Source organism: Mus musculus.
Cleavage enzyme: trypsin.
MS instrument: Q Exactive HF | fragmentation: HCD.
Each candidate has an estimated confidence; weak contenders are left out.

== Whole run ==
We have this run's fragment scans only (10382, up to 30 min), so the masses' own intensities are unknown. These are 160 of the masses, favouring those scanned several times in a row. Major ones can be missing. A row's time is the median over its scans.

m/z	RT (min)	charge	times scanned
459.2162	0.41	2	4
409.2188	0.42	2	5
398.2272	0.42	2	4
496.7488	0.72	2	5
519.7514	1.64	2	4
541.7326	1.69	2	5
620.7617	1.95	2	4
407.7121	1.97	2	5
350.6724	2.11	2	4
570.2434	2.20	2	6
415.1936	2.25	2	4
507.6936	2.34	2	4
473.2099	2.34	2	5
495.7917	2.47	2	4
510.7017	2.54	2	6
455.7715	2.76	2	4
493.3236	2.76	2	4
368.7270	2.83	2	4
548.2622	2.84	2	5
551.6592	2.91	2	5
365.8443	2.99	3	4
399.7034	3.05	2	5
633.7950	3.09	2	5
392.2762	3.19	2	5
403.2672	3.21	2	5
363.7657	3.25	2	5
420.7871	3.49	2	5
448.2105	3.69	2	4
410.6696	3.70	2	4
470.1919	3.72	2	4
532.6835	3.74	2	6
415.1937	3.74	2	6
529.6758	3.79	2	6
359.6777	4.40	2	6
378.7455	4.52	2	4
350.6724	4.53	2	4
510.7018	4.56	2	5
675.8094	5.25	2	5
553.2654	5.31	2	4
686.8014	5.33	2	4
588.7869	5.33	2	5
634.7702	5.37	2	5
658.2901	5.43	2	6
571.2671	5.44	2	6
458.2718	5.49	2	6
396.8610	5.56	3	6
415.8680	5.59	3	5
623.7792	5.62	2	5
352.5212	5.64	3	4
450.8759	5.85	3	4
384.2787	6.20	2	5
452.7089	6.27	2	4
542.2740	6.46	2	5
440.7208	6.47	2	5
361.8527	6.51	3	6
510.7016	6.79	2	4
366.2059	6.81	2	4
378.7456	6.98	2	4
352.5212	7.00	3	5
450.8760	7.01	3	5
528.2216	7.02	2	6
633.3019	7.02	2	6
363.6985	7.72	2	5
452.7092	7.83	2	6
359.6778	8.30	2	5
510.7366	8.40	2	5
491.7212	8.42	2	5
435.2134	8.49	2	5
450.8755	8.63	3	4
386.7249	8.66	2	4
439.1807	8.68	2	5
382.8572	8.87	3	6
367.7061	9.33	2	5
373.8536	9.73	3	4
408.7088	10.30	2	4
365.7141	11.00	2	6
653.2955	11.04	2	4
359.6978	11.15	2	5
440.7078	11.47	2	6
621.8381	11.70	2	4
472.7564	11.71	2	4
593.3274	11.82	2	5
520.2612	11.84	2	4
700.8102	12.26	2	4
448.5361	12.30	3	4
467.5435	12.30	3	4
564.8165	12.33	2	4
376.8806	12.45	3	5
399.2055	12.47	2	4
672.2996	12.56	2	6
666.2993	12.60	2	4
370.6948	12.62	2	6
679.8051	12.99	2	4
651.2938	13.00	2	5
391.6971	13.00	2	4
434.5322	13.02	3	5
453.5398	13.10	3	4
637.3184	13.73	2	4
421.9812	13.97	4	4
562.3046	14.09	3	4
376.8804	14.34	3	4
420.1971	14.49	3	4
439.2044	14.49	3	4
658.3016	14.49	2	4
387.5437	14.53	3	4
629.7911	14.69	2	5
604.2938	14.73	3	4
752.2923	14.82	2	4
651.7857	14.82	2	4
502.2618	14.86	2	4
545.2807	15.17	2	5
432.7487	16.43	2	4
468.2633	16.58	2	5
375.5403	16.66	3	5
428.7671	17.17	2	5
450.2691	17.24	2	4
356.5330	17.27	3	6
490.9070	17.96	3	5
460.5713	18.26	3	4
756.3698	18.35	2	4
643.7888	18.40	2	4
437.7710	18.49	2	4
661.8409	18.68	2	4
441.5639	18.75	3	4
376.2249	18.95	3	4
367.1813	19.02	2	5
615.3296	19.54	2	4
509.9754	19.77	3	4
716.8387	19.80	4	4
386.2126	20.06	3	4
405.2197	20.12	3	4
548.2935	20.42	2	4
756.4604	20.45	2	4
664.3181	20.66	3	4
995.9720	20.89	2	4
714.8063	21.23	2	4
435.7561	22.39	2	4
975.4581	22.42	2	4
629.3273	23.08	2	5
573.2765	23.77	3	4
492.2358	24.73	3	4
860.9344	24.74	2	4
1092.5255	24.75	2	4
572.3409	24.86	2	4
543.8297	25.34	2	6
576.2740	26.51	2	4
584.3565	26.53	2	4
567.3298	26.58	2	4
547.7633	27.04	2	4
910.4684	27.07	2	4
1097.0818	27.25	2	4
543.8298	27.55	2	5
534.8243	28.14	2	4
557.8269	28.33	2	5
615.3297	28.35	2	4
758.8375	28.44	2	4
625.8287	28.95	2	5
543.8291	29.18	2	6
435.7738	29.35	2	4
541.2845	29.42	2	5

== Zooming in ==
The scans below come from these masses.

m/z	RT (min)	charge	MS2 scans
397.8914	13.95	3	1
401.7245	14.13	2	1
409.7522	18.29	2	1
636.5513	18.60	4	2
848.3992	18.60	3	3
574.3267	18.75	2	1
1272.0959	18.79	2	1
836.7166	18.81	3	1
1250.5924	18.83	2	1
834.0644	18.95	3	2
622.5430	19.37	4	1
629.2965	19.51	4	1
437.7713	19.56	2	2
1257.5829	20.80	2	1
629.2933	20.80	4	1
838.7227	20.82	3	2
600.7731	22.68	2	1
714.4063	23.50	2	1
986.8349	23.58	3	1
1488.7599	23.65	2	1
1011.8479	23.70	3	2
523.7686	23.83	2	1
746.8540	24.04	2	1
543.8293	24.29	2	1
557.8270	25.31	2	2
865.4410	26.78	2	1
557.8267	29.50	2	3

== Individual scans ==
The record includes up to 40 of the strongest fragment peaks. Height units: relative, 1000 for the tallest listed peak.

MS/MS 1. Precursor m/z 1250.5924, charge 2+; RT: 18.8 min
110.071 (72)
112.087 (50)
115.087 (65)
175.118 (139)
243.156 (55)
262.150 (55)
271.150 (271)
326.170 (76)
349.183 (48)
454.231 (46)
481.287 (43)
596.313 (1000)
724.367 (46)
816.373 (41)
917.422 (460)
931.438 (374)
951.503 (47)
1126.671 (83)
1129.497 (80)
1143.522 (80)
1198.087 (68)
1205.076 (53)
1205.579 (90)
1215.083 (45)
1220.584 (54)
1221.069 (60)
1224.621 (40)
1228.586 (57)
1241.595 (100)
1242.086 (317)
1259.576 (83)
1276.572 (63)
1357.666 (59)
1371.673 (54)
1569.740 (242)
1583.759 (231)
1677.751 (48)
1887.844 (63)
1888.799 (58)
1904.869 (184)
Peak identities:
- 175.118: y1
- 262.150: y2
- 349.183: y3
- 816.373: y7
- 917.422: y8
- 1129.497: y10
- 1276.572: y11
- 1677.751: y14
- 1904.869: y16
- 271.150: b3
- 481.287: b5
- 596.313: b6
- 724.367: b7
- 951.503: b9
- 1224.621: b11
- 1371.673: b12
- 1583.759: b14
- 1887.844: y16-NH3
- 243.156: a3
- 1241.595: precursor-H2O^2+
- 1242.086: precursor-NH3^2+
- 326.170: internal-PLD
- 454.231: internal-PLDQ
- 110.071: imm H
- 112.087: imm R-NH3
What it could be:
- GGRPLDQVQC[Propionamide]VFPDTHVAC[Carbamidomethyl]SSR (medium, 75%)

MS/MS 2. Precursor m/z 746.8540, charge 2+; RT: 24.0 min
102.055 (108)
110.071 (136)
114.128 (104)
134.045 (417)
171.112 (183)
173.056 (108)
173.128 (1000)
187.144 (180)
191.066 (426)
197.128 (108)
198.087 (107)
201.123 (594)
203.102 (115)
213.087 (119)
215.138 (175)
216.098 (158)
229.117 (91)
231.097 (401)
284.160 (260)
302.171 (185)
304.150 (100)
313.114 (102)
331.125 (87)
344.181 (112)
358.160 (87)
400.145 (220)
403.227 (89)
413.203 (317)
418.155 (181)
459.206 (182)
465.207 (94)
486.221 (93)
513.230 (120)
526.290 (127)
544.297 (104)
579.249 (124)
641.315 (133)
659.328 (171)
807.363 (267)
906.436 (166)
Peak identities:
- 134.045: y1
- 191.066: y2
- 304.150: y3
- 201.123: b2
- 302.171: b3
- 544.297: b5
- 659.328: b6
- 173.056: y2-H2O
- 284.160: b3-H2O
- 413.203: b4-H2O
- 526.290: b5-H2O
- 641.315: b6-H2O
- 173.128: a2
- 171.112: internal-LG
- 187.144: internal-LT-CO
- 197.128: internal-LT-H2O
- 198.087: internal-NT-H2O
- 203.102: internal-TE-CO
- 213.087: internal-TE-H2O
- 215.138: internal-LT
- 216.098: internal-NT
- 229.117: internal-LD
- 231.097: internal-TE
- 313.114: internal-DNT-H2O
- 331.125: internal-DNT
- 344.181: internal-LTE
- 358.160: internal-ELD
- 418.155: internal-SDNT
- 459.206: internal-TELD
- 102.055: imm E
What it could be:
- SLTELDLSDNTLGD (high, 99%)

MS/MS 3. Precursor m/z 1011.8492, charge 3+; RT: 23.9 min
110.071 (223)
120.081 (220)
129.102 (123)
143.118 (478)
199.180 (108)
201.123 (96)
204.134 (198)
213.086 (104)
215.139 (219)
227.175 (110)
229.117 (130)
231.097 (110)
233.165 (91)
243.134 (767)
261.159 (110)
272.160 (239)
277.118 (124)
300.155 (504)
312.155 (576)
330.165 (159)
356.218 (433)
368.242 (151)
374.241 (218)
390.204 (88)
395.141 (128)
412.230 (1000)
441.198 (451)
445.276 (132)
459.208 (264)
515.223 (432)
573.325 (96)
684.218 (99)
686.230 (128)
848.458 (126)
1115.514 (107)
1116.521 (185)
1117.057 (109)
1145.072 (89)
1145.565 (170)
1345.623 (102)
Peak identities:
- 204.134: y2
- 374.241: y4
- 445.276: y5
- 848.458: y9
- 1145.072: y22^2+
- 243.134: b2
- 356.218: b3
- 129.102: y1-H2O
- 215.139: a2
- 390.204: internal-LFE
- 110.071: imm H
- 120.081: imm F
- 1145.565: y22^2+ M+1
What it could be:
- LELLFEPEDGHSEPVH[Carbamidomethyl]TVVFQGAAGIGK (very low, 10%)
- LELLFEPEDGH[Carbamidomethyl]SEPVHTVVFQGAAGIGK (very low, 10%)
- LELLFEPED[Carbamidomethyl]GHSEPVHTVVFQGAAGIGK (very low, 5%)
- LELLFEPE[Carbamidomethyl]DGHSEPVHTVVFQGAAGIGK (very low, 5%)
The doubt is over which residue is modified.

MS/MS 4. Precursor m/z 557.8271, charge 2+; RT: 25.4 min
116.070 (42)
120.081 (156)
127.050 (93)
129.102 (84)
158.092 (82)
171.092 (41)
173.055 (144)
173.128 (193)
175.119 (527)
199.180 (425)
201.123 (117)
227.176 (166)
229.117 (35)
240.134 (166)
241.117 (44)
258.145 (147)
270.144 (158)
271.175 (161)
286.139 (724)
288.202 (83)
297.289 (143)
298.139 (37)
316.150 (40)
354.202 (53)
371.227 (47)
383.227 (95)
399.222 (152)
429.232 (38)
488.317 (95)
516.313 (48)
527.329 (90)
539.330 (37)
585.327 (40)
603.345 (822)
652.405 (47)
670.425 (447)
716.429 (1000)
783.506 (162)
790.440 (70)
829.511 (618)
Peak identities:
- 175.119: y1
- 288.202: y2
- 488.317: y4
- 603.345: y5
- 716.429: y6
- 829.511: y7
- 173.055: b2
- 286.139: b3
- 399.222: b4
- 158.092: y1-NH3
- 271.175: y2-NH3
- 585.327: y5-H2O
- 258.145: a3
- 371.227: a4
- 173.128: internal-SL-CO
- 199.180: internal-IL-CO
- 201.123: internal-SL
- 227.176: internal-IL
- 229.117: internal-DI
- 298.139: internal-LS[Formyl]S-H2O
- 316.150: internal-LS[Formyl]S
- 429.232: internal-LLS[Formyl]S
What it could be:
- GDILLS[Formyl]SLIR (low, 45%)
- GDILLSS[Formyl]LIR (low, 40%)
The doubt is over which residue is modified.

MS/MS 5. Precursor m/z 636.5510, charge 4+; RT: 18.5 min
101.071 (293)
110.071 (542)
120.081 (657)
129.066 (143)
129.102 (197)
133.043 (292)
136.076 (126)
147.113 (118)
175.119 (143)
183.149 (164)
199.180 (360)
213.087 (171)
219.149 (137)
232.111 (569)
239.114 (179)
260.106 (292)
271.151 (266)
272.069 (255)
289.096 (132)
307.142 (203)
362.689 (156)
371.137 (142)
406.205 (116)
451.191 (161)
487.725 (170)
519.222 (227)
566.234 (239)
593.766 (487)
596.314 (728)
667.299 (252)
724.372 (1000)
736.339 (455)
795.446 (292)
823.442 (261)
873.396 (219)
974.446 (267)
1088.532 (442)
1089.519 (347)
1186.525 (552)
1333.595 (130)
Peak identities: none made
What it could be: no peptide assigned

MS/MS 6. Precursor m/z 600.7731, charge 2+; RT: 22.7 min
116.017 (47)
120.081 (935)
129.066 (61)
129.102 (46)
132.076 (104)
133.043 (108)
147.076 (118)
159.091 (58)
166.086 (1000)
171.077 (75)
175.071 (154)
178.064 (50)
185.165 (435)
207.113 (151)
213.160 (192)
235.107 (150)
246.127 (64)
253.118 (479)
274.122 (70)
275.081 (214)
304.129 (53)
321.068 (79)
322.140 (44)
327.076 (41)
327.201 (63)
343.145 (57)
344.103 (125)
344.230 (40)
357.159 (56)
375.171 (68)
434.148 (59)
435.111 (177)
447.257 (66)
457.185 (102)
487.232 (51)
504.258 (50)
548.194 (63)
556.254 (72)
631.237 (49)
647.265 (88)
Peak identities:
- 166.086: y1
- 253.118: y2
- 213.160: b2
- 327.201: b3
- 487.232: b4
- 647.265: b5
- 235.107: y2-H2O
- 322.140: y3-H2O
- 185.165: a2
- 147.076: internal-SS-CO
- 175.071: internal-SS
- 246.127: internal-C[Carbamidomethyl]L-CO
- 274.122: internal-C[Carbamidomethyl]L
- 275.081: internal-NC[Carbamidomethyl]
- 321.068: internal-C[Carbamidomethyl]C[Carbamidomethyl]
- 357.159: internal-C[Carbamidomethyl]LT-H2O
- 375.171: internal-C[Carbamidomethyl]LT
- 435.111: internal-NC[Carbamidomethyl]C[Carbamidomethyl]
- 548.194: internal-NC[Carbamidomethyl]C[Carbamidomethyl]L
- 120.081: imm F
- 133.043: imm C(cam)
What it could be:
- LVNC[Carbamidomethyl]C[Carbamidomethyl]LTSSF (high, 99%)

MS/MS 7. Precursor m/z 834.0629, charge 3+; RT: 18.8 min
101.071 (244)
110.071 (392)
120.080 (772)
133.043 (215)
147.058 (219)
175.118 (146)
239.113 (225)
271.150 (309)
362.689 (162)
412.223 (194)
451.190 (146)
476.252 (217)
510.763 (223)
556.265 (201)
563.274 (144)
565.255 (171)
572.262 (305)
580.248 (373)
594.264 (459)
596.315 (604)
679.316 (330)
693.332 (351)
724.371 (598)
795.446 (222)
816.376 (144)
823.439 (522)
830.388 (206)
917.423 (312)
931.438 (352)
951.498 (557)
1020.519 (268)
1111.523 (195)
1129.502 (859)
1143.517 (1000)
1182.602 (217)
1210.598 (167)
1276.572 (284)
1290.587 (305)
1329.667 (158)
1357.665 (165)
Peak identities:
- 175.118: y1
- 594.264: y5
- 693.332: y6
- 830.388: y7
- 931.438: y8
- 1143.517: y10
- 572.262: y10^2+
- 1290.587: y11
- 271.150: b3
- 596.315: b6
- 724.371: b7
- 362.689: b7^2+
- 823.439: b8
- 412.223: b8^2+
- 951.498: b9
- 476.252: b9^2+
- 1111.523: b10
- 556.265: b10^2+
- 1210.598: b11
- 1357.665: b12
- 795.446: a8
- 1182.602: a11
- 1329.667: a12
- 239.113: internal-TH
- 451.190: internal-PDTH
- 101.071: imm Q
- 110.071: imm H
- 120.080: imm F
- 133.043: imm C(cam)
What it could be:
- GGRPLDQVQC[Carbamidomethyl]VFPDTHVAC[Propionamide]SSR (medium, 70%)

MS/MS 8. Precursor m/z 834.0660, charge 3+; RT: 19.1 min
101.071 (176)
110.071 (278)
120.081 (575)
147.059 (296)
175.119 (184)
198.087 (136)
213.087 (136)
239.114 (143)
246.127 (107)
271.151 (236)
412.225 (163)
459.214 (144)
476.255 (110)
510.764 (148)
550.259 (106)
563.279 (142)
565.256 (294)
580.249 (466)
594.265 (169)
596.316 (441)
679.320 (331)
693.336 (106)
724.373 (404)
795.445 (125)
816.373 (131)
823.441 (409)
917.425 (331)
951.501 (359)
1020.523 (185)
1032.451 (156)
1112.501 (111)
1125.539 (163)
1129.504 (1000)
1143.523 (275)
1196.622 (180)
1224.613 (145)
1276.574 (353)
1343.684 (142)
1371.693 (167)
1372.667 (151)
Peak identities:
- 175.119: y1
- 580.249: y5
- 679.320: y6
- 816.373: y7
- 917.425: y8
- 459.214: y8^2+
- 1032.451: y9
- 1129.504: y10
- 565.256: y10^2+
- 1276.574: y11
- 271.151: b3
- 596.316: b6
- 724.373: b7
- 823.441: b8
- 412.225: b8^2+
- 951.501: b9
- 476.255: b9^2+
- 1125.539: b10
- 563.279: b10^2+
- 1224.613: b11
- 1371.693: b12
- 795.445: a8
- 1196.622: a11
- 1343.684: a12
- 213.087: internal-PD
- 239.114: internal-TH
- 550.259: internal-PDTHV
- 101.071: imm Q
- 110.071: imm H
- 120.081: imm F
What it could be:
- GGRPLDQVQC[Propionamide]VFPDTHVAC[Carbamidomethyl]SSR (fairly high, 90%)

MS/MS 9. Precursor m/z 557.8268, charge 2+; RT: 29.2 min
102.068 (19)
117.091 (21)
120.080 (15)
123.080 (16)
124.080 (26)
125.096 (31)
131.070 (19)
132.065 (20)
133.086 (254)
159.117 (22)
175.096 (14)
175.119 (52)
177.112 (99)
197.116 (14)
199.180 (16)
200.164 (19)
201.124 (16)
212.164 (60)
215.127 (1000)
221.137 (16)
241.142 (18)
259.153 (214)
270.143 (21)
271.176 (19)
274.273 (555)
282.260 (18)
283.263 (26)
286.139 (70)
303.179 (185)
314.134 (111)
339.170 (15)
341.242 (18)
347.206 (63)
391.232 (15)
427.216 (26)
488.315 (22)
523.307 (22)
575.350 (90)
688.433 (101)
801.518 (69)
Peak identities:
- 175.119: y1
- 488.315: y4
- 575.350: y5
- 688.433: y6
- 801.518: y7
- 314.134: b3
- 427.216: b4
- 271.176: y2-NH3
- 286.139: a3
What it could be:
- [Formyl]-GDILLSSLIR (fairly high, 85%)

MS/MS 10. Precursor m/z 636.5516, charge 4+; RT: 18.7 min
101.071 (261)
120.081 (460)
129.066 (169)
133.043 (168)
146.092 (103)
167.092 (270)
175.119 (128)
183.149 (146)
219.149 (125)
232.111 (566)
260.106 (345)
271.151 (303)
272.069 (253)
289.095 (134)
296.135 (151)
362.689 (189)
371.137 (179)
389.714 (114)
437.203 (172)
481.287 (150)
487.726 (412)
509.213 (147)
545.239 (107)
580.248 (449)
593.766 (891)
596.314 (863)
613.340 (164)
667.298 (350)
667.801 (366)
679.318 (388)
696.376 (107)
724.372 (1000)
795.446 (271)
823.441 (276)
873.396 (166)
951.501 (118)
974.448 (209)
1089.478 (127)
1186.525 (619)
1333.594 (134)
Compared with scan 8, this peptide measures about 43.00 Da heavier. Shared peaks include that scan's b3, b6, b7, b8, b9, y1, y5 and y6.
Peak identities:
- 175.119: y1
- 509.213: y4
- 580.248: y5
- 679.318: y6
- 873.396: y7
- 437.203: y7^2+
- 974.448: y8
- 487.726: y8^2+
- 1089.478: y9
- 545.239: y9^2+
- 1186.525: y10
- 593.766: y10^2+
- 1333.594: y11
- 667.298: y11^2+
- 271.151: b3
- 481.287: b5
- 596.314: b6
- 724.372: b7
- 362.689: b7^2+
- 823.441: b8
- 951.501: b9
- 696.376: a7
- 795.446: a8
- 232.111: internal-C[Carbamidomethyl]V-CO
- 260.106: internal-C[Carbamidomethyl]V
- 289.095: internal-QC[Carbamidomethyl]
- 296.135: internal-TH[Carbamidomethyl]
- 101.071: imm Q
- 120.081: imm F
- 133.043: imm C(cam)
- 667.801: y11^2+ M+1
What it could be:
- GGRPLDQVQC[Carbamidomethyl]VFPDTH[Carbamidomethyl]VAC[Carbamidomethyl]SSR (fairly high, 90%)

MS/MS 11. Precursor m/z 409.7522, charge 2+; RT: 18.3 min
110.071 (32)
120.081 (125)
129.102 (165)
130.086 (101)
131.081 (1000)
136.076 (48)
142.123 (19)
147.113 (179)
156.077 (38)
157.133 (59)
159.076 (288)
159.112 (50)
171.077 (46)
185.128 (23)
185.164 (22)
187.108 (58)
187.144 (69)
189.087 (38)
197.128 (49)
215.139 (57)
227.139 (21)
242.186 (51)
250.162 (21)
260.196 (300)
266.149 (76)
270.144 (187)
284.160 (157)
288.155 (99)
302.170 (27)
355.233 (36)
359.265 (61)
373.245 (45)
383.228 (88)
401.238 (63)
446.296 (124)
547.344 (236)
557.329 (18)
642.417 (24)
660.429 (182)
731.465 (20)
Peak identities:
- 147.113: y1
- 260.196: y2
- 359.265: y3
- 446.296: y4
- 547.344: y5
- 660.429: y6
- 731.465: y7
- 159.076: b2
- 129.102: y1-H2O
- 130.086: y1-NH3
- 242.186: y2-H2O
- 215.139: y4-NH3^2+
- 642.417: y6-H2O
- 131.081: a2
- 401.238: precursor-NH3^2+
- 157.133: internal-AL-CO
- 159.112: internal-SV-CO
- 171.077: internal-TS-H2O
- 185.128: internal-AL
- 187.108: internal-SV
- 189.087: internal-TS
- 270.144: internal-TSV-H2O
- 284.160: internal-LTS-H2O
- 288.155: internal-TSV
- 302.170: internal-LTS
What it could be:
- SALTSVLK (high, 99%)

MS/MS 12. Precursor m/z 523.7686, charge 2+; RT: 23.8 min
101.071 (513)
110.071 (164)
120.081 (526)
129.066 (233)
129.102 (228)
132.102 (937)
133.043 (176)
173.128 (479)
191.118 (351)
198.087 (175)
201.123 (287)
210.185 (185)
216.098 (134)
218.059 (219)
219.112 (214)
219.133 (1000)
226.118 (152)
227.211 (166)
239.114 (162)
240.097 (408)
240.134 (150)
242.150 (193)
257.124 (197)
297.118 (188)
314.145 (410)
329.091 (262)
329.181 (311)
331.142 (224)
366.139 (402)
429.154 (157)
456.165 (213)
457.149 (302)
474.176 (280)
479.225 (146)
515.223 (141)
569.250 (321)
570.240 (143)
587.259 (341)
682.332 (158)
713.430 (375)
Peak identities:
- 132.102: y1
- 219.133: y2
- 257.124: b2
- 314.145: b3
- 474.176: b4
- 587.259: b5
- 201.123: y2-H2O
- 329.181: y3-H2O
- 239.114: b2-H2O
- 240.097: b2-NH3
- 297.118: b3-NH3
- 456.165: b4-H2O
- 457.149: b4-NH3
- 569.250: b5-H2O
- 682.332: b6-H2O
- 101.071: a1
- 198.087: internal-QS-H2O
- 216.098: internal-QS
- 218.059: internal-GC[Carbamidomethyl]
- 242.150: internal-LQ
- 331.142: internal-GC[Carbamidomethyl]L
- 133.043: imm C(cam)
What it could be:
- QQGC[Carbamidomethyl]LLQSL (high, 99%)

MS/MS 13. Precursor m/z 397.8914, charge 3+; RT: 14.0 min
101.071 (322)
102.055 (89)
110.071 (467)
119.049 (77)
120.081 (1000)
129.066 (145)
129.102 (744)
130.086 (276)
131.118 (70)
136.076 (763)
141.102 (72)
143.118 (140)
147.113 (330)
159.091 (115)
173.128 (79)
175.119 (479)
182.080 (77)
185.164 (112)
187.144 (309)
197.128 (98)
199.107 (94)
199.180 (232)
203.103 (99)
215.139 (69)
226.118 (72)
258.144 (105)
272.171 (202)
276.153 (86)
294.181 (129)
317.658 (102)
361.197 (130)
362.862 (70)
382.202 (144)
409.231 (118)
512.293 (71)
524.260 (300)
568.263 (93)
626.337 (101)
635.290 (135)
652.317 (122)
Peak identities:
- 175.119: y1
- 512.293: y4
- 626.337: y5
- 382.202: y6^2+
- 215.139: b2
- 197.128: b2-H2O
- 187.144: a2
- 110.071: imm H
What it could be:
- TILTHNHSLR (fairly high, 90%)

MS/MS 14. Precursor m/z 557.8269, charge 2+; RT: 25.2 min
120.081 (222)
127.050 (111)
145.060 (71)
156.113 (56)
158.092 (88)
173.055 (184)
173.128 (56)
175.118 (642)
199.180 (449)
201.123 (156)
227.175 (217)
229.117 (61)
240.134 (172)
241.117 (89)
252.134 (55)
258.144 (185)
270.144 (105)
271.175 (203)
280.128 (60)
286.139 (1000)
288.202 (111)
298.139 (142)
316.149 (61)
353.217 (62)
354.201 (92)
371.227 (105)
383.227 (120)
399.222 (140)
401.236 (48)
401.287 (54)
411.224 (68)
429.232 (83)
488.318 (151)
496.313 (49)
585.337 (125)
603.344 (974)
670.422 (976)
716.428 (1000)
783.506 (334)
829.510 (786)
Peak identities:
- 175.118: y1
- 288.202: y2
- 401.287: y3
- 488.318: y4
- 603.344: y5
- 716.428: y6
- 829.510: y7
- 173.055: b2
- 286.139: b3
- 399.222: b4
- 158.092: y1-NH3
- 271.175: y2-NH3
- 585.337: y5-H2O
- 145.060: a2
- 258.144: a3
- 371.227: a4
- 173.128: internal-SL-CO
- 199.180: internal-IL-CO
- 201.123: internal-SL
- 227.175: internal-IL
- 229.117: internal-DI
- 298.139: internal-LS[Formyl]S-H2O
- 316.149: internal-LS[Formyl]S
- 429.232: internal-LLS[Formyl]S
What it could be:
- GDILLS[Formyl]SLIR (fairly high, 85%)

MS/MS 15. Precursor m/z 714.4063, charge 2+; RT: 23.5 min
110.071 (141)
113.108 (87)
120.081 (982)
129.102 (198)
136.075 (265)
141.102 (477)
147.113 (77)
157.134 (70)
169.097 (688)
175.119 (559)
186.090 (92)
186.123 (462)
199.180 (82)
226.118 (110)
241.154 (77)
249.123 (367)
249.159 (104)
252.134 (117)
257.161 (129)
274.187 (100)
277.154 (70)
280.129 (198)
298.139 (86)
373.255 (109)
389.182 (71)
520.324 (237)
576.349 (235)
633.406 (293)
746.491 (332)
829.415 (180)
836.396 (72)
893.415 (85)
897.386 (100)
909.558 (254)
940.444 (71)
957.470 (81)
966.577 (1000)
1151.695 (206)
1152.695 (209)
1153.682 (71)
Peak identities:
- 175.119: y1
- 274.187: y2
- 373.255: y3
- 520.324: y4
- 633.406: y5
- 746.491: y6
- 909.558: y7
- 966.577: y8
- 1151.695: y9
- 576.349: y9^2+
- 257.161: y2-NH3
- 249.123: a2
- 249.159: internal-YL-CO
- 277.154: internal-YL
- 120.081: imm F
- 136.075: imm Y
- 1152.695: y9 M+1
What it could be:
- FEK[Carbamidomethyl]GYLIFVVR (fairly high, 90%)

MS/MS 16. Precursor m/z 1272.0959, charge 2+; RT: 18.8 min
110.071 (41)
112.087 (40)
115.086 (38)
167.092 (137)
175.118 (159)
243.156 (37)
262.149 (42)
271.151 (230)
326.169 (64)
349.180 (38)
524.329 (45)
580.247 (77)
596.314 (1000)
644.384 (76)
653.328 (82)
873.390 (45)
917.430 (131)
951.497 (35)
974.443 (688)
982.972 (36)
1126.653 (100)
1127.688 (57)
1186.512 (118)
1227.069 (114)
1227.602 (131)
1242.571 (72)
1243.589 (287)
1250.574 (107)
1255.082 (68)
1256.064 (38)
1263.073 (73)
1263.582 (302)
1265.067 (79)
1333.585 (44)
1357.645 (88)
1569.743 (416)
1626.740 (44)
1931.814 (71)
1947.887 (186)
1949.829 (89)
Same neutral mass as scan 10, in a different charge state and at about the same time. Recurring here: scan 10's b6, b9, y1, y5, y7, y8, y10 and y11.
Peak identities:
- 175.118: y1
- 262.149: y2
- 349.180: y3
- 580.247: y5
- 873.390: y7
- 974.443: y8
- 1186.512: y10
- 1333.585: y11
- 1947.887: y16
- 1243.589: y21^2+
- 271.151: b3
- 596.314: b6
- 951.497: b9
- 1357.645: b12
- 1569.743: b14
- 243.156: a3
- 1263.073: precursor-H2O^2+
- 1263.582: precursor-NH3^2+
- 326.169: internal-PLD
- 110.071: imm H
- 112.087: imm R-NH3
What it could be:
- GGRPLDQVQC[Carbamidomethyl]VFPDTH[Carbamidomethyl]VAC[Carbamidomethyl]SSR (low, 50%)
- GGRPLDQVQC[Carbamidomethyl]VFPD[Carbamidomethyl]THVAC[Carbamidomethyl]SSR (very low, 20%)
The doubt is over which residue is modified.

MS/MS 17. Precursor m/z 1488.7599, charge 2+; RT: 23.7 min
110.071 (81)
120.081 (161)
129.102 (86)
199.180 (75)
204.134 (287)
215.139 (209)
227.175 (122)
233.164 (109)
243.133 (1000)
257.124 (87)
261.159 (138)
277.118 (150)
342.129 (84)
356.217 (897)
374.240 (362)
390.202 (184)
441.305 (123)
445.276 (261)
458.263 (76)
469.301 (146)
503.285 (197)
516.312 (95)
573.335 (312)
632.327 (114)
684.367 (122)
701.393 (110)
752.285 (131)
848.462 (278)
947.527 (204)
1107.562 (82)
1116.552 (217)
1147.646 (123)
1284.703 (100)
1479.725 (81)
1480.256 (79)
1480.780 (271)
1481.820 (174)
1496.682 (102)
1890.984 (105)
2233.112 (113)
Peak identities:
- 204.134: y2
- 374.240: y4
- 445.276: y5
- 516.312: y6
- 573.335: y7
- 701.393: y8
- 848.462: y9
- 947.527: y10
- 1147.646: y12
- 1284.703: y13
- 1890.984: y19
- 1116.552: y22^2+
- 243.133: b2
- 356.217: b3
- 469.301: b4
- 1496.682: b13
- 129.102: y1-H2O
- 684.367: y8-NH3
- 215.139: a2
- 441.305: a4
- 1480.256: precursor-NH3^2+
- 199.180: internal-LL-CO
- 227.175: internal-LL
- 233.164: internal-LF-CO
- 257.124: internal-QGA
- 261.159: internal-LF
- 277.118: internal-FE
- 342.129: internal-PED
- 390.202: internal-LFE
- 503.285: internal-ELLF
- 110.071: imm H
- 120.081: imm F
What it could be:
- LELLFEPEDGHSEPVHTVVFQGAAGIGK (high, 99%)

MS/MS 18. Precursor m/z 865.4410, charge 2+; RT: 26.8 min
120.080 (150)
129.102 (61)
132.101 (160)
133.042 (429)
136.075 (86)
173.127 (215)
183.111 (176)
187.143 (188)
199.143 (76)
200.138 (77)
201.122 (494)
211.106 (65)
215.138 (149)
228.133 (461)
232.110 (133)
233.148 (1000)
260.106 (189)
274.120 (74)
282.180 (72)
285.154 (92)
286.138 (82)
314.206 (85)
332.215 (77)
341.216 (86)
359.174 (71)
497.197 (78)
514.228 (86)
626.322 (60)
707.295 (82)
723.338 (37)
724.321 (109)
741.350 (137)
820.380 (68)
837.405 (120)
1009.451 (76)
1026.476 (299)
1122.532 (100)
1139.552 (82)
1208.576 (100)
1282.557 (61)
Peak identities:
- 132.101: y1
- 233.148: y2
- 332.215: y3
- 228.133: b2
- 341.216: b3
- 626.322: b6
- 741.350: b7
- 1026.476: b10
- 1139.552: b11
- 215.138: y2-H2O
- 314.206: y3-H2O
- 211.106: b2-NH3
- 723.338: b7-H2O
- 724.321: b7-NH3
- 837.405: b8-NH3
- 1009.451: b10-NH3
- 1122.532: b11-NH3
- 1282.557: b12-NH3
- 200.138: a2
- 173.127: internal-VT-CO
- 183.111: internal-VT-H2O
- 199.143: internal-VV
- 201.122: internal-VT
- 232.110: internal-C[Carbamidomethyl]V-CO
- 260.106: internal-C[Carbamidomethyl]V
- 274.120: internal-LC[Carbamidomethyl]
- 285.154: internal-NLG
- 286.138: internal-DLG
- 359.174: internal-C[Carbamidomethyl]VV
- 133.042: imm C(cam)
What it could be:
- LNLGNNDLGDLC[Carbamidomethyl]VVTL (high, 99%)

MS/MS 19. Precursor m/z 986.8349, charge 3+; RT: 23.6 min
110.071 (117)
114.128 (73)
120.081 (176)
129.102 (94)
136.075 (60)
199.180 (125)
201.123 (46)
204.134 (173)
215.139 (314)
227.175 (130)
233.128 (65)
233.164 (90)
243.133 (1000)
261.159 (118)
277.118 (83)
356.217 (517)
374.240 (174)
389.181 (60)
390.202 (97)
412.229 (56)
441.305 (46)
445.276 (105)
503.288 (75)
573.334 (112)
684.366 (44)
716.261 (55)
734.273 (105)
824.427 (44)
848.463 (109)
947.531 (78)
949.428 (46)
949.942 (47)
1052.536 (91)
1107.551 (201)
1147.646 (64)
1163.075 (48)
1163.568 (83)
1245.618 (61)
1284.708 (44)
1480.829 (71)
Peak identities:
- 204.134: y2
- 374.240: y4
- 445.276: y5
- 573.334: y7
- 848.463: y9
- 947.531: y10
- 1147.646: y12
- 1284.708: y13
- 1480.829: y15
- 1107.551: y22^2+
- 243.133: b2
- 356.217: b3
- 129.102: y1-H2O
- 684.366: y8-NH3
- 1163.075: y23-H2O^2+
- 1163.568: y23-NH3^2+
- 215.139: a2
- 199.180: internal-LL-CO
- 201.123: internal-TV
- 227.175: internal-LL
- 233.164: internal-LF-CO
- 261.159: internal-LF
- 277.118: internal-FE
- 390.202: internal-LFE
- 503.288: internal-ELLF
- 110.071: imm H
- 120.081: imm F
What it could be:
- LELLFEPED[Dehydrated]GHSEPVHTVVFQGAAGIGK (very low, 25%)
- LELLFEPEDGHS[Dehydrated]EPVHTVVFQGAAGIGK (very low, 5%)
The doubt is over which residue is modified.

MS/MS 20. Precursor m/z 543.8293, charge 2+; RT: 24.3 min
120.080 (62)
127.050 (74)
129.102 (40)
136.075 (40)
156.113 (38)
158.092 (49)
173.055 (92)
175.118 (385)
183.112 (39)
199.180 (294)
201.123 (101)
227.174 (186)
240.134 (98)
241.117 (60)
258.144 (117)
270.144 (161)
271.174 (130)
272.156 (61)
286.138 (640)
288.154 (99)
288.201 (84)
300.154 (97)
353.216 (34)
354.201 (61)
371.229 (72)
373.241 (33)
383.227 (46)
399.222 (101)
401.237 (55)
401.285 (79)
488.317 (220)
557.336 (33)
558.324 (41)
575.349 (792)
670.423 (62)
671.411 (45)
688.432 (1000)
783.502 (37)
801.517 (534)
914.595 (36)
Relative to scan 9, the neutral mass is about 28.00 Da lighter. Recurring here: scan 9's y1, y4, y5, y6 and y7. Shifted by that mass: that scan's b3 to 286.138, b4 to 399.222.
Peak identities:
- 175.118: y1
- 288.201: y2
- 401.285: y3
- 488.317: y4
- 575.349: y5
- 688.432: y6
- 801.517: y7
- 914.595: y8
- 173.055: b2
- 286.138: b3
- 399.222: b4
- 158.092: y1-NH3
- 271.174: y2-NH3
- 557.336: y5-H2O
- 558.324: y5-NH3
- 670.423: y6-H2O
- 671.411: y6-NH3
- 783.502: y7-H2O
- 258.144: a3
- 371.229: a4
- 183.112: internal-LS-H2O
- 199.180: internal-IL-CO
- 201.123: internal-LS
- 227.174: internal-IL
- 270.144: internal-LSS-H2O
- 288.154: internal-LSS
- 401.237: internal-LLSS
What it could be:
- GDILLSSLIR (high, 99%)

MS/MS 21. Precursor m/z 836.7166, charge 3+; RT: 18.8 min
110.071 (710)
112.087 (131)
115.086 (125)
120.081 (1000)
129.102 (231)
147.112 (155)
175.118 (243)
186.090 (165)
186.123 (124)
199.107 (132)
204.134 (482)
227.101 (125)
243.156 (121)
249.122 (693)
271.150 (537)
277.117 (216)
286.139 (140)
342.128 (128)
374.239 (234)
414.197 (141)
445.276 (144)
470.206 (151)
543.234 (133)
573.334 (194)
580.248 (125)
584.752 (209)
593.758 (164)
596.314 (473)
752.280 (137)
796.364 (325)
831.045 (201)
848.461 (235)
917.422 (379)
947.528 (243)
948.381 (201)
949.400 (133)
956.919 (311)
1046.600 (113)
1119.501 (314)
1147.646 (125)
Peak identities:
- 175.118: y1
- 580.248: y5
- 917.422: y8
- 956.919: y16^2+
- 1119.501: y19^2+
- 271.150: b3
- 596.314: b6
- 796.364: b14^2+
- 243.156: a3
- 831.045: precursor-NH3^3+
- 110.071: imm H
- 112.087: imm R-NH3
- 120.081: imm F
What it could be:
- GGRPLDQVQC[Carbamidomethyl]VFPDTHVAC[Carbamidomethyl]SSR with a sodium ion in place of a proton (+21.982 Da); the site is not settled (very low, 35%)

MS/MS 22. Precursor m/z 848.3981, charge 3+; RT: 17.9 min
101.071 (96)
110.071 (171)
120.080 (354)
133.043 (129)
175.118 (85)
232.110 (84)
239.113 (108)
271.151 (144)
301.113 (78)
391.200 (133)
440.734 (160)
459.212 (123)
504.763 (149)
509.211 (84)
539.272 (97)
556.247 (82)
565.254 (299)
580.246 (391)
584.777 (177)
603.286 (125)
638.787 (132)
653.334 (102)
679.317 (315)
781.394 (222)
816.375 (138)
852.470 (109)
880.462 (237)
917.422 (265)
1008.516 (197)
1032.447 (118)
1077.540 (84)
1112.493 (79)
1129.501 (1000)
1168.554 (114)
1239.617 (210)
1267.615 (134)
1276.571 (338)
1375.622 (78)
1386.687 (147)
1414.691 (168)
Same neutral mass as scan 10, at another charge. A modification may sit on another residue here, which would move the fragments between the two sites. The peaks in common include scan 10's b3, y1, y4, y5 and y6.
Peak identities:
- 175.118: y1
- 509.211: y4
- 580.246: y5
- 679.317: y6
- 816.375: y7
- 917.422: y8
- 459.212: y8^2+
- 1032.447: y9
- 1129.501: y10
- 565.254: y10^2+
- 1276.571: y11
- 638.787: y11^2+
- 271.151: b3
- 653.334: b6
- 781.394: b7
- 391.200: b7^2+
- 880.462: b8
- 440.734: b8^2+
- 1008.516: b9
- 504.763: b9^2+
- 1168.554: b10
- 584.777: b10^2+
- 1267.615: b11
- 1414.691: b12
- 556.247: y10-H2O^2+
- 852.470: a8
- 1239.617: a11
- 1386.687: a12
- 239.113: internal-TH
- 301.113: internal-D[Carbamidomethyl]Q
- 101.071: imm Q
- 110.071: imm H
- 120.080: imm F
- 133.043: imm C(cam)
What it could be:
- GGRPLD[Carbamidomethyl]QVQC[Carbamidomethyl]VFPDTHVAC[Carbamidomethyl]SSR (medium, 70%)

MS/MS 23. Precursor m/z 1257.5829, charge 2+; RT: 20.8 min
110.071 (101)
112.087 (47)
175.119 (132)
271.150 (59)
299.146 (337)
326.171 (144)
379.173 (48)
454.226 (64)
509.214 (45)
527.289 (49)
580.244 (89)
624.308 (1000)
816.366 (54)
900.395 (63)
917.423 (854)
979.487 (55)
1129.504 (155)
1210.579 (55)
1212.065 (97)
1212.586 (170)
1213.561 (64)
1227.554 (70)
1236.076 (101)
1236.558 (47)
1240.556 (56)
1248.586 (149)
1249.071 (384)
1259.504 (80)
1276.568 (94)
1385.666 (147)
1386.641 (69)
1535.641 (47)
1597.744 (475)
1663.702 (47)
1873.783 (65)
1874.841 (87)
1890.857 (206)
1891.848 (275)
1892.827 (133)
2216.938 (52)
Compared with scan 10, this peptide measures about 29.03 Da lighter. The peaks in common include scan 10's y1, y4 and y5.
Peak identities:
- 175.119: y1
- 509.214: y4
- 580.244: y5
- 816.366: y7
- 917.423: y8
- 1129.504: y10
- 1276.568: y11
- 1890.857: y16
- 299.146: b3
- 624.308: b6
- 979.487: b9
- 1385.666: b12
- 1597.744: b14
- 900.395: y8-NH3
- 379.173: b4-NH3
- 271.150: a3
- 1248.586: precursor-H2O^2+
- 1249.071: precursor-NH3^2+
- 326.171: internal-PLD
- 454.226: internal-PLDQ
- 110.071: imm H
- 112.087: imm R-NH3
- 1891.848: y16 M+1
What it could be:
- [Formyl]-GGRPLDQVQC[Carbamidomethyl]VFPDTHVAC[Carbamidomethyl]SSR (fairly high, 85%)

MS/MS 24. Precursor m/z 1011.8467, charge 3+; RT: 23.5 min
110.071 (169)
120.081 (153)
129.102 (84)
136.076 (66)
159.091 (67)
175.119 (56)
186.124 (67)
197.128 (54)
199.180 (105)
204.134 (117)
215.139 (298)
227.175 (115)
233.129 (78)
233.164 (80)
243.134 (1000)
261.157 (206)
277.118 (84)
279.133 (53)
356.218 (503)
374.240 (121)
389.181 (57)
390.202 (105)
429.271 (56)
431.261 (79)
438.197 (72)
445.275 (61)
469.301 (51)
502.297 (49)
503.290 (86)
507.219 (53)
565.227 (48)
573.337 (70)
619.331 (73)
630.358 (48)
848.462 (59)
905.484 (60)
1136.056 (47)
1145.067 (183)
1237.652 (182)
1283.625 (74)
Peak identities: none made
What it could be: no peptide assigned

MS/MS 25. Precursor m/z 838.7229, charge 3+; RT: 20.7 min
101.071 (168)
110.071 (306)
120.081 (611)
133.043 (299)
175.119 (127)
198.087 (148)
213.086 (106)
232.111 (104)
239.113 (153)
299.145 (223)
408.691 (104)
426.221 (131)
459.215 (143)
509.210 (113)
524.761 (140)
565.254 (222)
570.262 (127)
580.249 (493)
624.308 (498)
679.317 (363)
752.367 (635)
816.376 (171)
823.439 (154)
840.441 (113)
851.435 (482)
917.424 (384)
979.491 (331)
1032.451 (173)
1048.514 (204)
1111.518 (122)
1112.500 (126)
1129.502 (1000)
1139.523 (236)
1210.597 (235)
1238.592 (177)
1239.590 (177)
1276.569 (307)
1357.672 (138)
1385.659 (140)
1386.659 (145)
The same neutral mass as scan 23, at another charge and at about the same time. The peaks in common include scan 23's b12, y1, y4, y5, y7, y8, y10 and y11.
Peak identities:
- 175.119: y1
- 509.210: y4
- 580.249: y5
- 679.317: y6
- 816.376: y7
- 408.691: y7^2+
- 917.424: y8
- 459.215: y8^2+
- 1032.451: y9
- 1129.502: y10
- 565.254: y10^2+
- 1276.569: y11
- 299.145: b3
- 624.308: b6
- 752.367: b7
- 851.435: b8
- 426.221: b8^2+
- 979.491: b9
- 1139.523: b10
- 570.262: b10^2+
- 1238.592: b11
- 1385.659: b12
- 823.439: a8
- 1210.597: a11
- 1357.672: a12
- 213.086: internal-PD
- 239.113: internal-TH
- 101.071: imm Q
- 110.071: imm H
- 120.081: imm F
- 133.043: imm C(cam)
- 1239.590: b11 M+1
- 1386.659: b12 M+1
What it could be:
- [Formyl]-GGRPLDQVQC[Carbamidomethyl]VFPDTHVAC[Carbamidomethyl]SSR (fairly high, 85%)

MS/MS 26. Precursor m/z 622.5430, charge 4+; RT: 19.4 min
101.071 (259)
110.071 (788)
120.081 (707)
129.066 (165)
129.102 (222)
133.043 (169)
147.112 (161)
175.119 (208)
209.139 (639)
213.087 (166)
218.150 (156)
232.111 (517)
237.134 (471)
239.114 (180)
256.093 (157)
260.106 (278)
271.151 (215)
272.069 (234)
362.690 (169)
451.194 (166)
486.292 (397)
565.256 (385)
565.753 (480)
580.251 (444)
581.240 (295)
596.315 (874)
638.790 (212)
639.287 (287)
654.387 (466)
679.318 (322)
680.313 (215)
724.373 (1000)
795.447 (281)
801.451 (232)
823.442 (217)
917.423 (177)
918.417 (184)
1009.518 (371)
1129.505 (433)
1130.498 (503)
Relative to scan 10, the neutral mass is about 56.03 Da lighter. Recurring here: that scan's b3, b6, b7, b7^2+, b8, y1, y5 and y6.
Peak identities:
- 175.119: y1
- 580.251: y5
- 679.318: y6
- 917.423: y8
- 1129.505: y10
- 565.256: y10^2+
- 638.790: y11^2+
- 271.151: b3
- 596.315: b6
- 724.373: b7
- 362.690: b7^2+
- 823.442: b8
- 795.447: a8
- 209.139: internal-HV-CO
- 213.087: internal-PD
- 232.111: internal-C[Carbamidomethyl]V-CO
- 237.134: internal-HV
- 239.114: internal-TH
- 260.106: internal-C[Carbamidomethyl]V
- 451.194: internal-PDTH
- 101.071: imm Q
- 110.071: imm H
- 120.081: imm F
- 133.043: imm C(cam)
- 565.753: y10^2+ M+1
- 639.287: y11^2+ M+1
What it could be:
- GGRPLDQVQ[Deamidated]C[Carbamidomethyl]VFPDTHVAC[Carbamidomethyl]SSR (medium, 75%)
- GGRPLDQVQC[Carbamidomethyl]VFPDTHVAC[Carbamidomethyl]SSR selected as M+1 (very low, 10%)
The extra dalton could be deamidation or an isotope peak.

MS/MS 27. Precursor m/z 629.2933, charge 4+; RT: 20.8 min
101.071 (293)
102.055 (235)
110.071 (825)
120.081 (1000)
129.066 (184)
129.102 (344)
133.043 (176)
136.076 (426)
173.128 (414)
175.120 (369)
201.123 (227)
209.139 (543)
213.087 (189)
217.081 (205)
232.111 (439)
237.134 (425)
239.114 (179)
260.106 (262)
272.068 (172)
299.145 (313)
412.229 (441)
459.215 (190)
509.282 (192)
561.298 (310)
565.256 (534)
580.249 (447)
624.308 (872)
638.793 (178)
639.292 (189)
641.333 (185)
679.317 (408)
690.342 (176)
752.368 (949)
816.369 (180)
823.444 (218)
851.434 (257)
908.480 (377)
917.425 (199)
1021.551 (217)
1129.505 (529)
The same neutral mass as scan 25, at another charge and at about the same time. Recurring here: scan 25's y1, y5, y6, y7, y8, y8^2+, y10 and y10^2+.
Peak identities:
- 175.120: y1
- 580.249: y5
- 679.317: y6
- 816.369: y7
- 917.425: y8
- 459.215: y8^2+
- 1129.505: y10
- 565.256: y10^2+
- 638.793: y11^2+
- 299.145: b3
- 509.282: b5
- 624.308: b6
- 752.368: b7
- 851.434: b8
- 823.444: a8
- 209.139: internal-HV-CO
- 213.087: internal-PD
- 217.081: internal-DT
- 232.111: internal-C[Carbamidomethyl]V-CO
- 237.134: internal-HV
- 239.114: internal-TH
- 260.106: internal-C[Carbamidomethyl]V
- 101.071: imm Q
- 110.071: imm H
- 120.081: imm F
- 133.043: imm C(cam)
- 639.292: y11^2+ M+1
What it could be:
- [Formyl]-GGRPLDQVQC[Carbamidomethyl]VFPDTHVAC[Carbamidomethyl]SSR (fairly high, 85%)

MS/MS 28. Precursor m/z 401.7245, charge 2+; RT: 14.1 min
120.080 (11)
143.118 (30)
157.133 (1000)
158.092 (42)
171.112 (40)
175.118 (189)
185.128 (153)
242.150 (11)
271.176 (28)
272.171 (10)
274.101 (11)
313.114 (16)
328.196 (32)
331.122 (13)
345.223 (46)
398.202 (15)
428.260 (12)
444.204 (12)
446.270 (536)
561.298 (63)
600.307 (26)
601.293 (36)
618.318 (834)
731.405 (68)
Peak identities:
- 175.118: y1
- 345.223: y3
- 446.270: y4
- 561.298: y5
- 618.318: y6
- 731.405: y7
- 185.128: b2
- 242.150: b3
- 158.092: y1-NH3
- 271.176: y2-NH3
- 328.196: y3-NH3
- 428.260: y4-H2O
- 600.307: y6-H2O
- 601.293: y6-NH3
- 157.133: a2
- 143.118: internal-LG-CO
- 171.112: internal-LG
- 274.101: internal-GDT
- 331.122: internal-GDTG
What it could be:
- ALGDTGLR (high, 99%)

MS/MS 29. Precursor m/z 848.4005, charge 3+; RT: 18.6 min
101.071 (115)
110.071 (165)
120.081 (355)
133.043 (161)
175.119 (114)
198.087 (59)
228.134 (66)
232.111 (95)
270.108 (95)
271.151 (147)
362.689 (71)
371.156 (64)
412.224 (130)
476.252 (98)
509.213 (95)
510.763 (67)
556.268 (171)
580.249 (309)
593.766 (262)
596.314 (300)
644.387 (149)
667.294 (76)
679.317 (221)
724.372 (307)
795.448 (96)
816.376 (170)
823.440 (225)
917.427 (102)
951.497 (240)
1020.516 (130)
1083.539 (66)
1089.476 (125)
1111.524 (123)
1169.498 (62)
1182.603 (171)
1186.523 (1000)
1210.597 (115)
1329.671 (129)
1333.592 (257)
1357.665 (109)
Same neutral mass as scan 10, at another charge and at about the same time. A modification may sit on another residue here, which would move the fragments between the two sites. The peaks in common include that scan's y4, y5, y6, y9, y10, y10^2+, y11 and y11^2+.
Peak identities:
- 175.119: y1
- 509.213: y4
- 580.249: y5
- 679.317: y6
- 816.376: y7
- 917.427: y8
- 1089.476: y9
- 1186.523: y10
- 593.766: y10^2+
- 1333.592: y11
- 667.294: y11^2+
- 271.151: b3
- 596.314: b6
- 724.372: b7
- 362.689: b7^2+
- 823.440: b8
- 412.224: b8^2+
- 951.497: b9
- 476.252: b9^2+
- 1111.524: b10
- 556.268: b10^2+
- 1210.597: b11
- 1357.665: b12
- 1169.498: y10-NH3
- 795.448: a8
- 1083.539: a10
- 1182.603: a11
- 1329.671: a12
- 228.134: internal-QV
- 270.108: internal-PD[Carbamidomethyl]
- 371.156: internal-PD[Carbamidomethyl]T
- 101.071: imm Q
- 110.071: imm H
- 120.081: imm F
- 133.043: imm C(cam)
What it could be:
- GGRPLDQVQC[Carbamidomethyl]VFPD[Carbamidomethyl]THVAC[Carbamidomethyl]SSR (medium, 75%)

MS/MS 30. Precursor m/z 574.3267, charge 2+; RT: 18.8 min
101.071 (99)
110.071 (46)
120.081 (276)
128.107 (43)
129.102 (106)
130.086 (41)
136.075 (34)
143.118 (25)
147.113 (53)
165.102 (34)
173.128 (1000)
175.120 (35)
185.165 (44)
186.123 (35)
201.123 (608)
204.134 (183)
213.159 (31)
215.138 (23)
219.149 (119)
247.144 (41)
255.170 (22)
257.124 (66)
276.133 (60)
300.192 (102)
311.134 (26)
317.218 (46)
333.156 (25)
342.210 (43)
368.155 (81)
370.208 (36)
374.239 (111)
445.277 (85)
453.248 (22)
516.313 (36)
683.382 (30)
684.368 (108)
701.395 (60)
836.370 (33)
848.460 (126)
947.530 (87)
Compared with scan 17, this peptide measures about 1828.87 Da lighter. Recurring here: that scan's y2, y4, y5, y6, y8, y9 and y10.
Peak identities:
- 147.113: y1
- 204.134: y2
- 317.218: y3
- 374.239: y4
- 445.277: y5
- 516.313: y6
- 701.395: y8
- 848.460: y9
- 947.530: y10
- 201.123: b2
- 300.192: b3
- 129.102: y1-H2O
- 130.086: y1-NH3
- 186.123: y2-H2O
- 684.368: y8-NH3
- 173.128: a2
- 219.149: internal-VF-CO
- 247.144: internal-VF
- 257.124: internal-QGA
- 276.133: internal-FQ
- 333.156: internal-FQG
- 101.071: imm Q
- 120.081: imm F
What it could be:
- TVVFQGAAGIGK (high, 99%)

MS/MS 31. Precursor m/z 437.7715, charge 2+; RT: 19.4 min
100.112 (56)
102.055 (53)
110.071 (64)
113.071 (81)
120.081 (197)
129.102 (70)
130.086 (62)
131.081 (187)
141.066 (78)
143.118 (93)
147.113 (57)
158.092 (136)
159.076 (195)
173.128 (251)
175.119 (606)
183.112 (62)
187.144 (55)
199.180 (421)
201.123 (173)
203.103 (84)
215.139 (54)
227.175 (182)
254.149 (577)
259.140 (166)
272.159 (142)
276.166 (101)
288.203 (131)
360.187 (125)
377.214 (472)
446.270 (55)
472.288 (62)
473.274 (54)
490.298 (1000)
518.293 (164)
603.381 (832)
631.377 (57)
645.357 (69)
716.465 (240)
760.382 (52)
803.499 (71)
Peak identities:
- 175.119: y1
- 276.166: y2
- 377.214: y3
- 490.298: y4
- 603.381: y5
- 716.465: y6
- 803.499: y7
- 159.076: b2
- 272.159: b3
- 158.092: y1-NH3
- 259.140: y2-NH3
- 360.187: y3-NH3
- 472.288: y4-H2O
- 473.274: y4-NH3
- 141.066: b2-H2O
- 254.149: b3-H2O
- 131.081: a2
- 173.128: internal-SL-CO
- 183.112: internal-SL-H2O
- 187.144: internal-IT-CO
- 199.180: internal-LL-CO
- 201.123: internal-SL
- 203.103: internal-TT
- 215.139: internal-IT
- 227.175: internal-LL
What it could be:
- ASLLITTR (high, 99%)

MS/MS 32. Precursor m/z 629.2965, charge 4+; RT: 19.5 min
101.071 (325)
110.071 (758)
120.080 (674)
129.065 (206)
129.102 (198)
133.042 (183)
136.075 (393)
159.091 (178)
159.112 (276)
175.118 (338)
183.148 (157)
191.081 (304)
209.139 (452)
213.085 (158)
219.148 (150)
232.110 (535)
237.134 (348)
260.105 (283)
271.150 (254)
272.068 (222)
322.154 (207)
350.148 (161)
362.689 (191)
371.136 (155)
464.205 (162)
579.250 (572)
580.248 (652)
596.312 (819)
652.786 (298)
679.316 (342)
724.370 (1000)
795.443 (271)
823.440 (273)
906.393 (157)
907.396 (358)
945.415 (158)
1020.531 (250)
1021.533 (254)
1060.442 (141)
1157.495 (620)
The same neutral mass as scan 25, at another charge. A modification may sit on another residue here, which would move the fragments between the two sites. Shared peaks include scan 25's y1, y5 and y6.
Peak identities:
- 175.118: y1
- 580.248: y5
- 679.316: y6
- 945.415: y8
- 1060.442: y9
- 1157.495: y10
- 579.250: y10^2+
- 652.786: y11^2+
- 271.150: b3
- 596.312: b6
- 724.370: b7
- 362.689: b7^2+
- 823.440: b8
- 464.205: y8-H2O^2+
- 795.443: a8
- 209.139: internal-HV-CO
- 213.085: internal-PD
- 232.110: internal-C[Carbamidomethyl]V-CO
- 237.134: internal-HV
- 260.105: internal-C[Carbamidomethyl]V
- 101.071: imm Q
- 110.071: imm H
- 120.080: imm F
- 133.042: imm C(cam)
What it could be:
- GGRPLDQVQC[Carbamidomethyl]VFPDT[Formyl]HVAC[Carbamidomethyl]SSR (fairly high, 85%)

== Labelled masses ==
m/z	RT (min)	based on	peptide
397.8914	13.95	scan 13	TILTHNHSLR
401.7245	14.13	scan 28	ALGDTGLR
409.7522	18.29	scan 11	SALTSVLK
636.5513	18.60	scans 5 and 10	GGRPLDQVQC[Carbamidomethyl]VFPDTH[Carbamidomethyl]VAC[Carbamidomethyl]SSR
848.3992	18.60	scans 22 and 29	GGRPLDQVQC[Carbamidomethyl]VFPD[Carbamidomethyl]THVAC[Carbamidomethyl]SSR (uncertain)
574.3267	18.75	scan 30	TVVFQGAAGIGK
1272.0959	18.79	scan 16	GGRPLDQVQC[Carbamidomethyl]VFPDTH[Carbamidomethyl]VAC[Carbamidomethyl]SSR (uncertain)
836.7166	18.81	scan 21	GGRPLDQVQC[Carbamidomethyl]VFPDTHVAC[Carbamidomethyl]SSR, carrying a sodium ion in place of a proton (+21.982 Da) at an undetermined site (only a guess)
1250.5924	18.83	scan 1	GGRPLDQVQC[Propionamide]VFPDTHVAC[Carbamidomethyl]SSR (uncertain)
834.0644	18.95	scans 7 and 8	GGRPLDQVQC[Propionamide]VFPDTHVAC[Carbamidomethyl]SSR
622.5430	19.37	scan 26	GGRPLDQVQ[Deamidated]C[Carbamidomethyl]VFPDTHVAC[Carbamidomethyl]SSR (uncertain)
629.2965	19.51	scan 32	GGRPLDQVQC[Carbamidomethyl]VFPDT[Formyl]HVAC[Carbamidomethyl]SSR
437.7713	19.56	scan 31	ASLLITTR
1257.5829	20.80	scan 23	[Formyl]-GGRPLDQVQC[Carbamidomethyl]VFPDTHVAC[Carbamidomethyl]SSR
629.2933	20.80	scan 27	[Formyl]-GGRPLDQVQC[Carbamidomethyl]VFPDTHVAC[Carbamidomethyl]SSR
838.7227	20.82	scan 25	[Formyl]-GGRPLDQVQC[Carbamidomethyl]VFPDTHVAC[Carbamidomethyl]SSR
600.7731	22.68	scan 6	LVNC[Carbamidomethyl]C[Carbamidomethyl]LTSSF
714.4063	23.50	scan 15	FEK[Carbamidomethyl]GYLIFVVR
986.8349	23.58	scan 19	LELLFEPED[Dehydrated]GHSEPVHTVVFQGAAGIGK (only a guess)
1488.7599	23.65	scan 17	LELLFEPEDGHSEPVHTVVFQGAAGIGK
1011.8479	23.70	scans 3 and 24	LELLFEPEDGHSEPVH[Carbamidomethyl]TVVFQGAAGIGK (only a guess)
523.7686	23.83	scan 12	QQGC[Carbamidomethyl]LLQSL
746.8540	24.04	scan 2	SLTELDLSDNTLGD
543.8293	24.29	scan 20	GDILLSSLIR
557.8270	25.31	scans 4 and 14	GDILLS[Formyl]SLIR
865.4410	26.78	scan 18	LNLGNNDLGDLC[Carbamidomethyl]VVTL
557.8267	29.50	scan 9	[Formyl]-GDILLSSLIR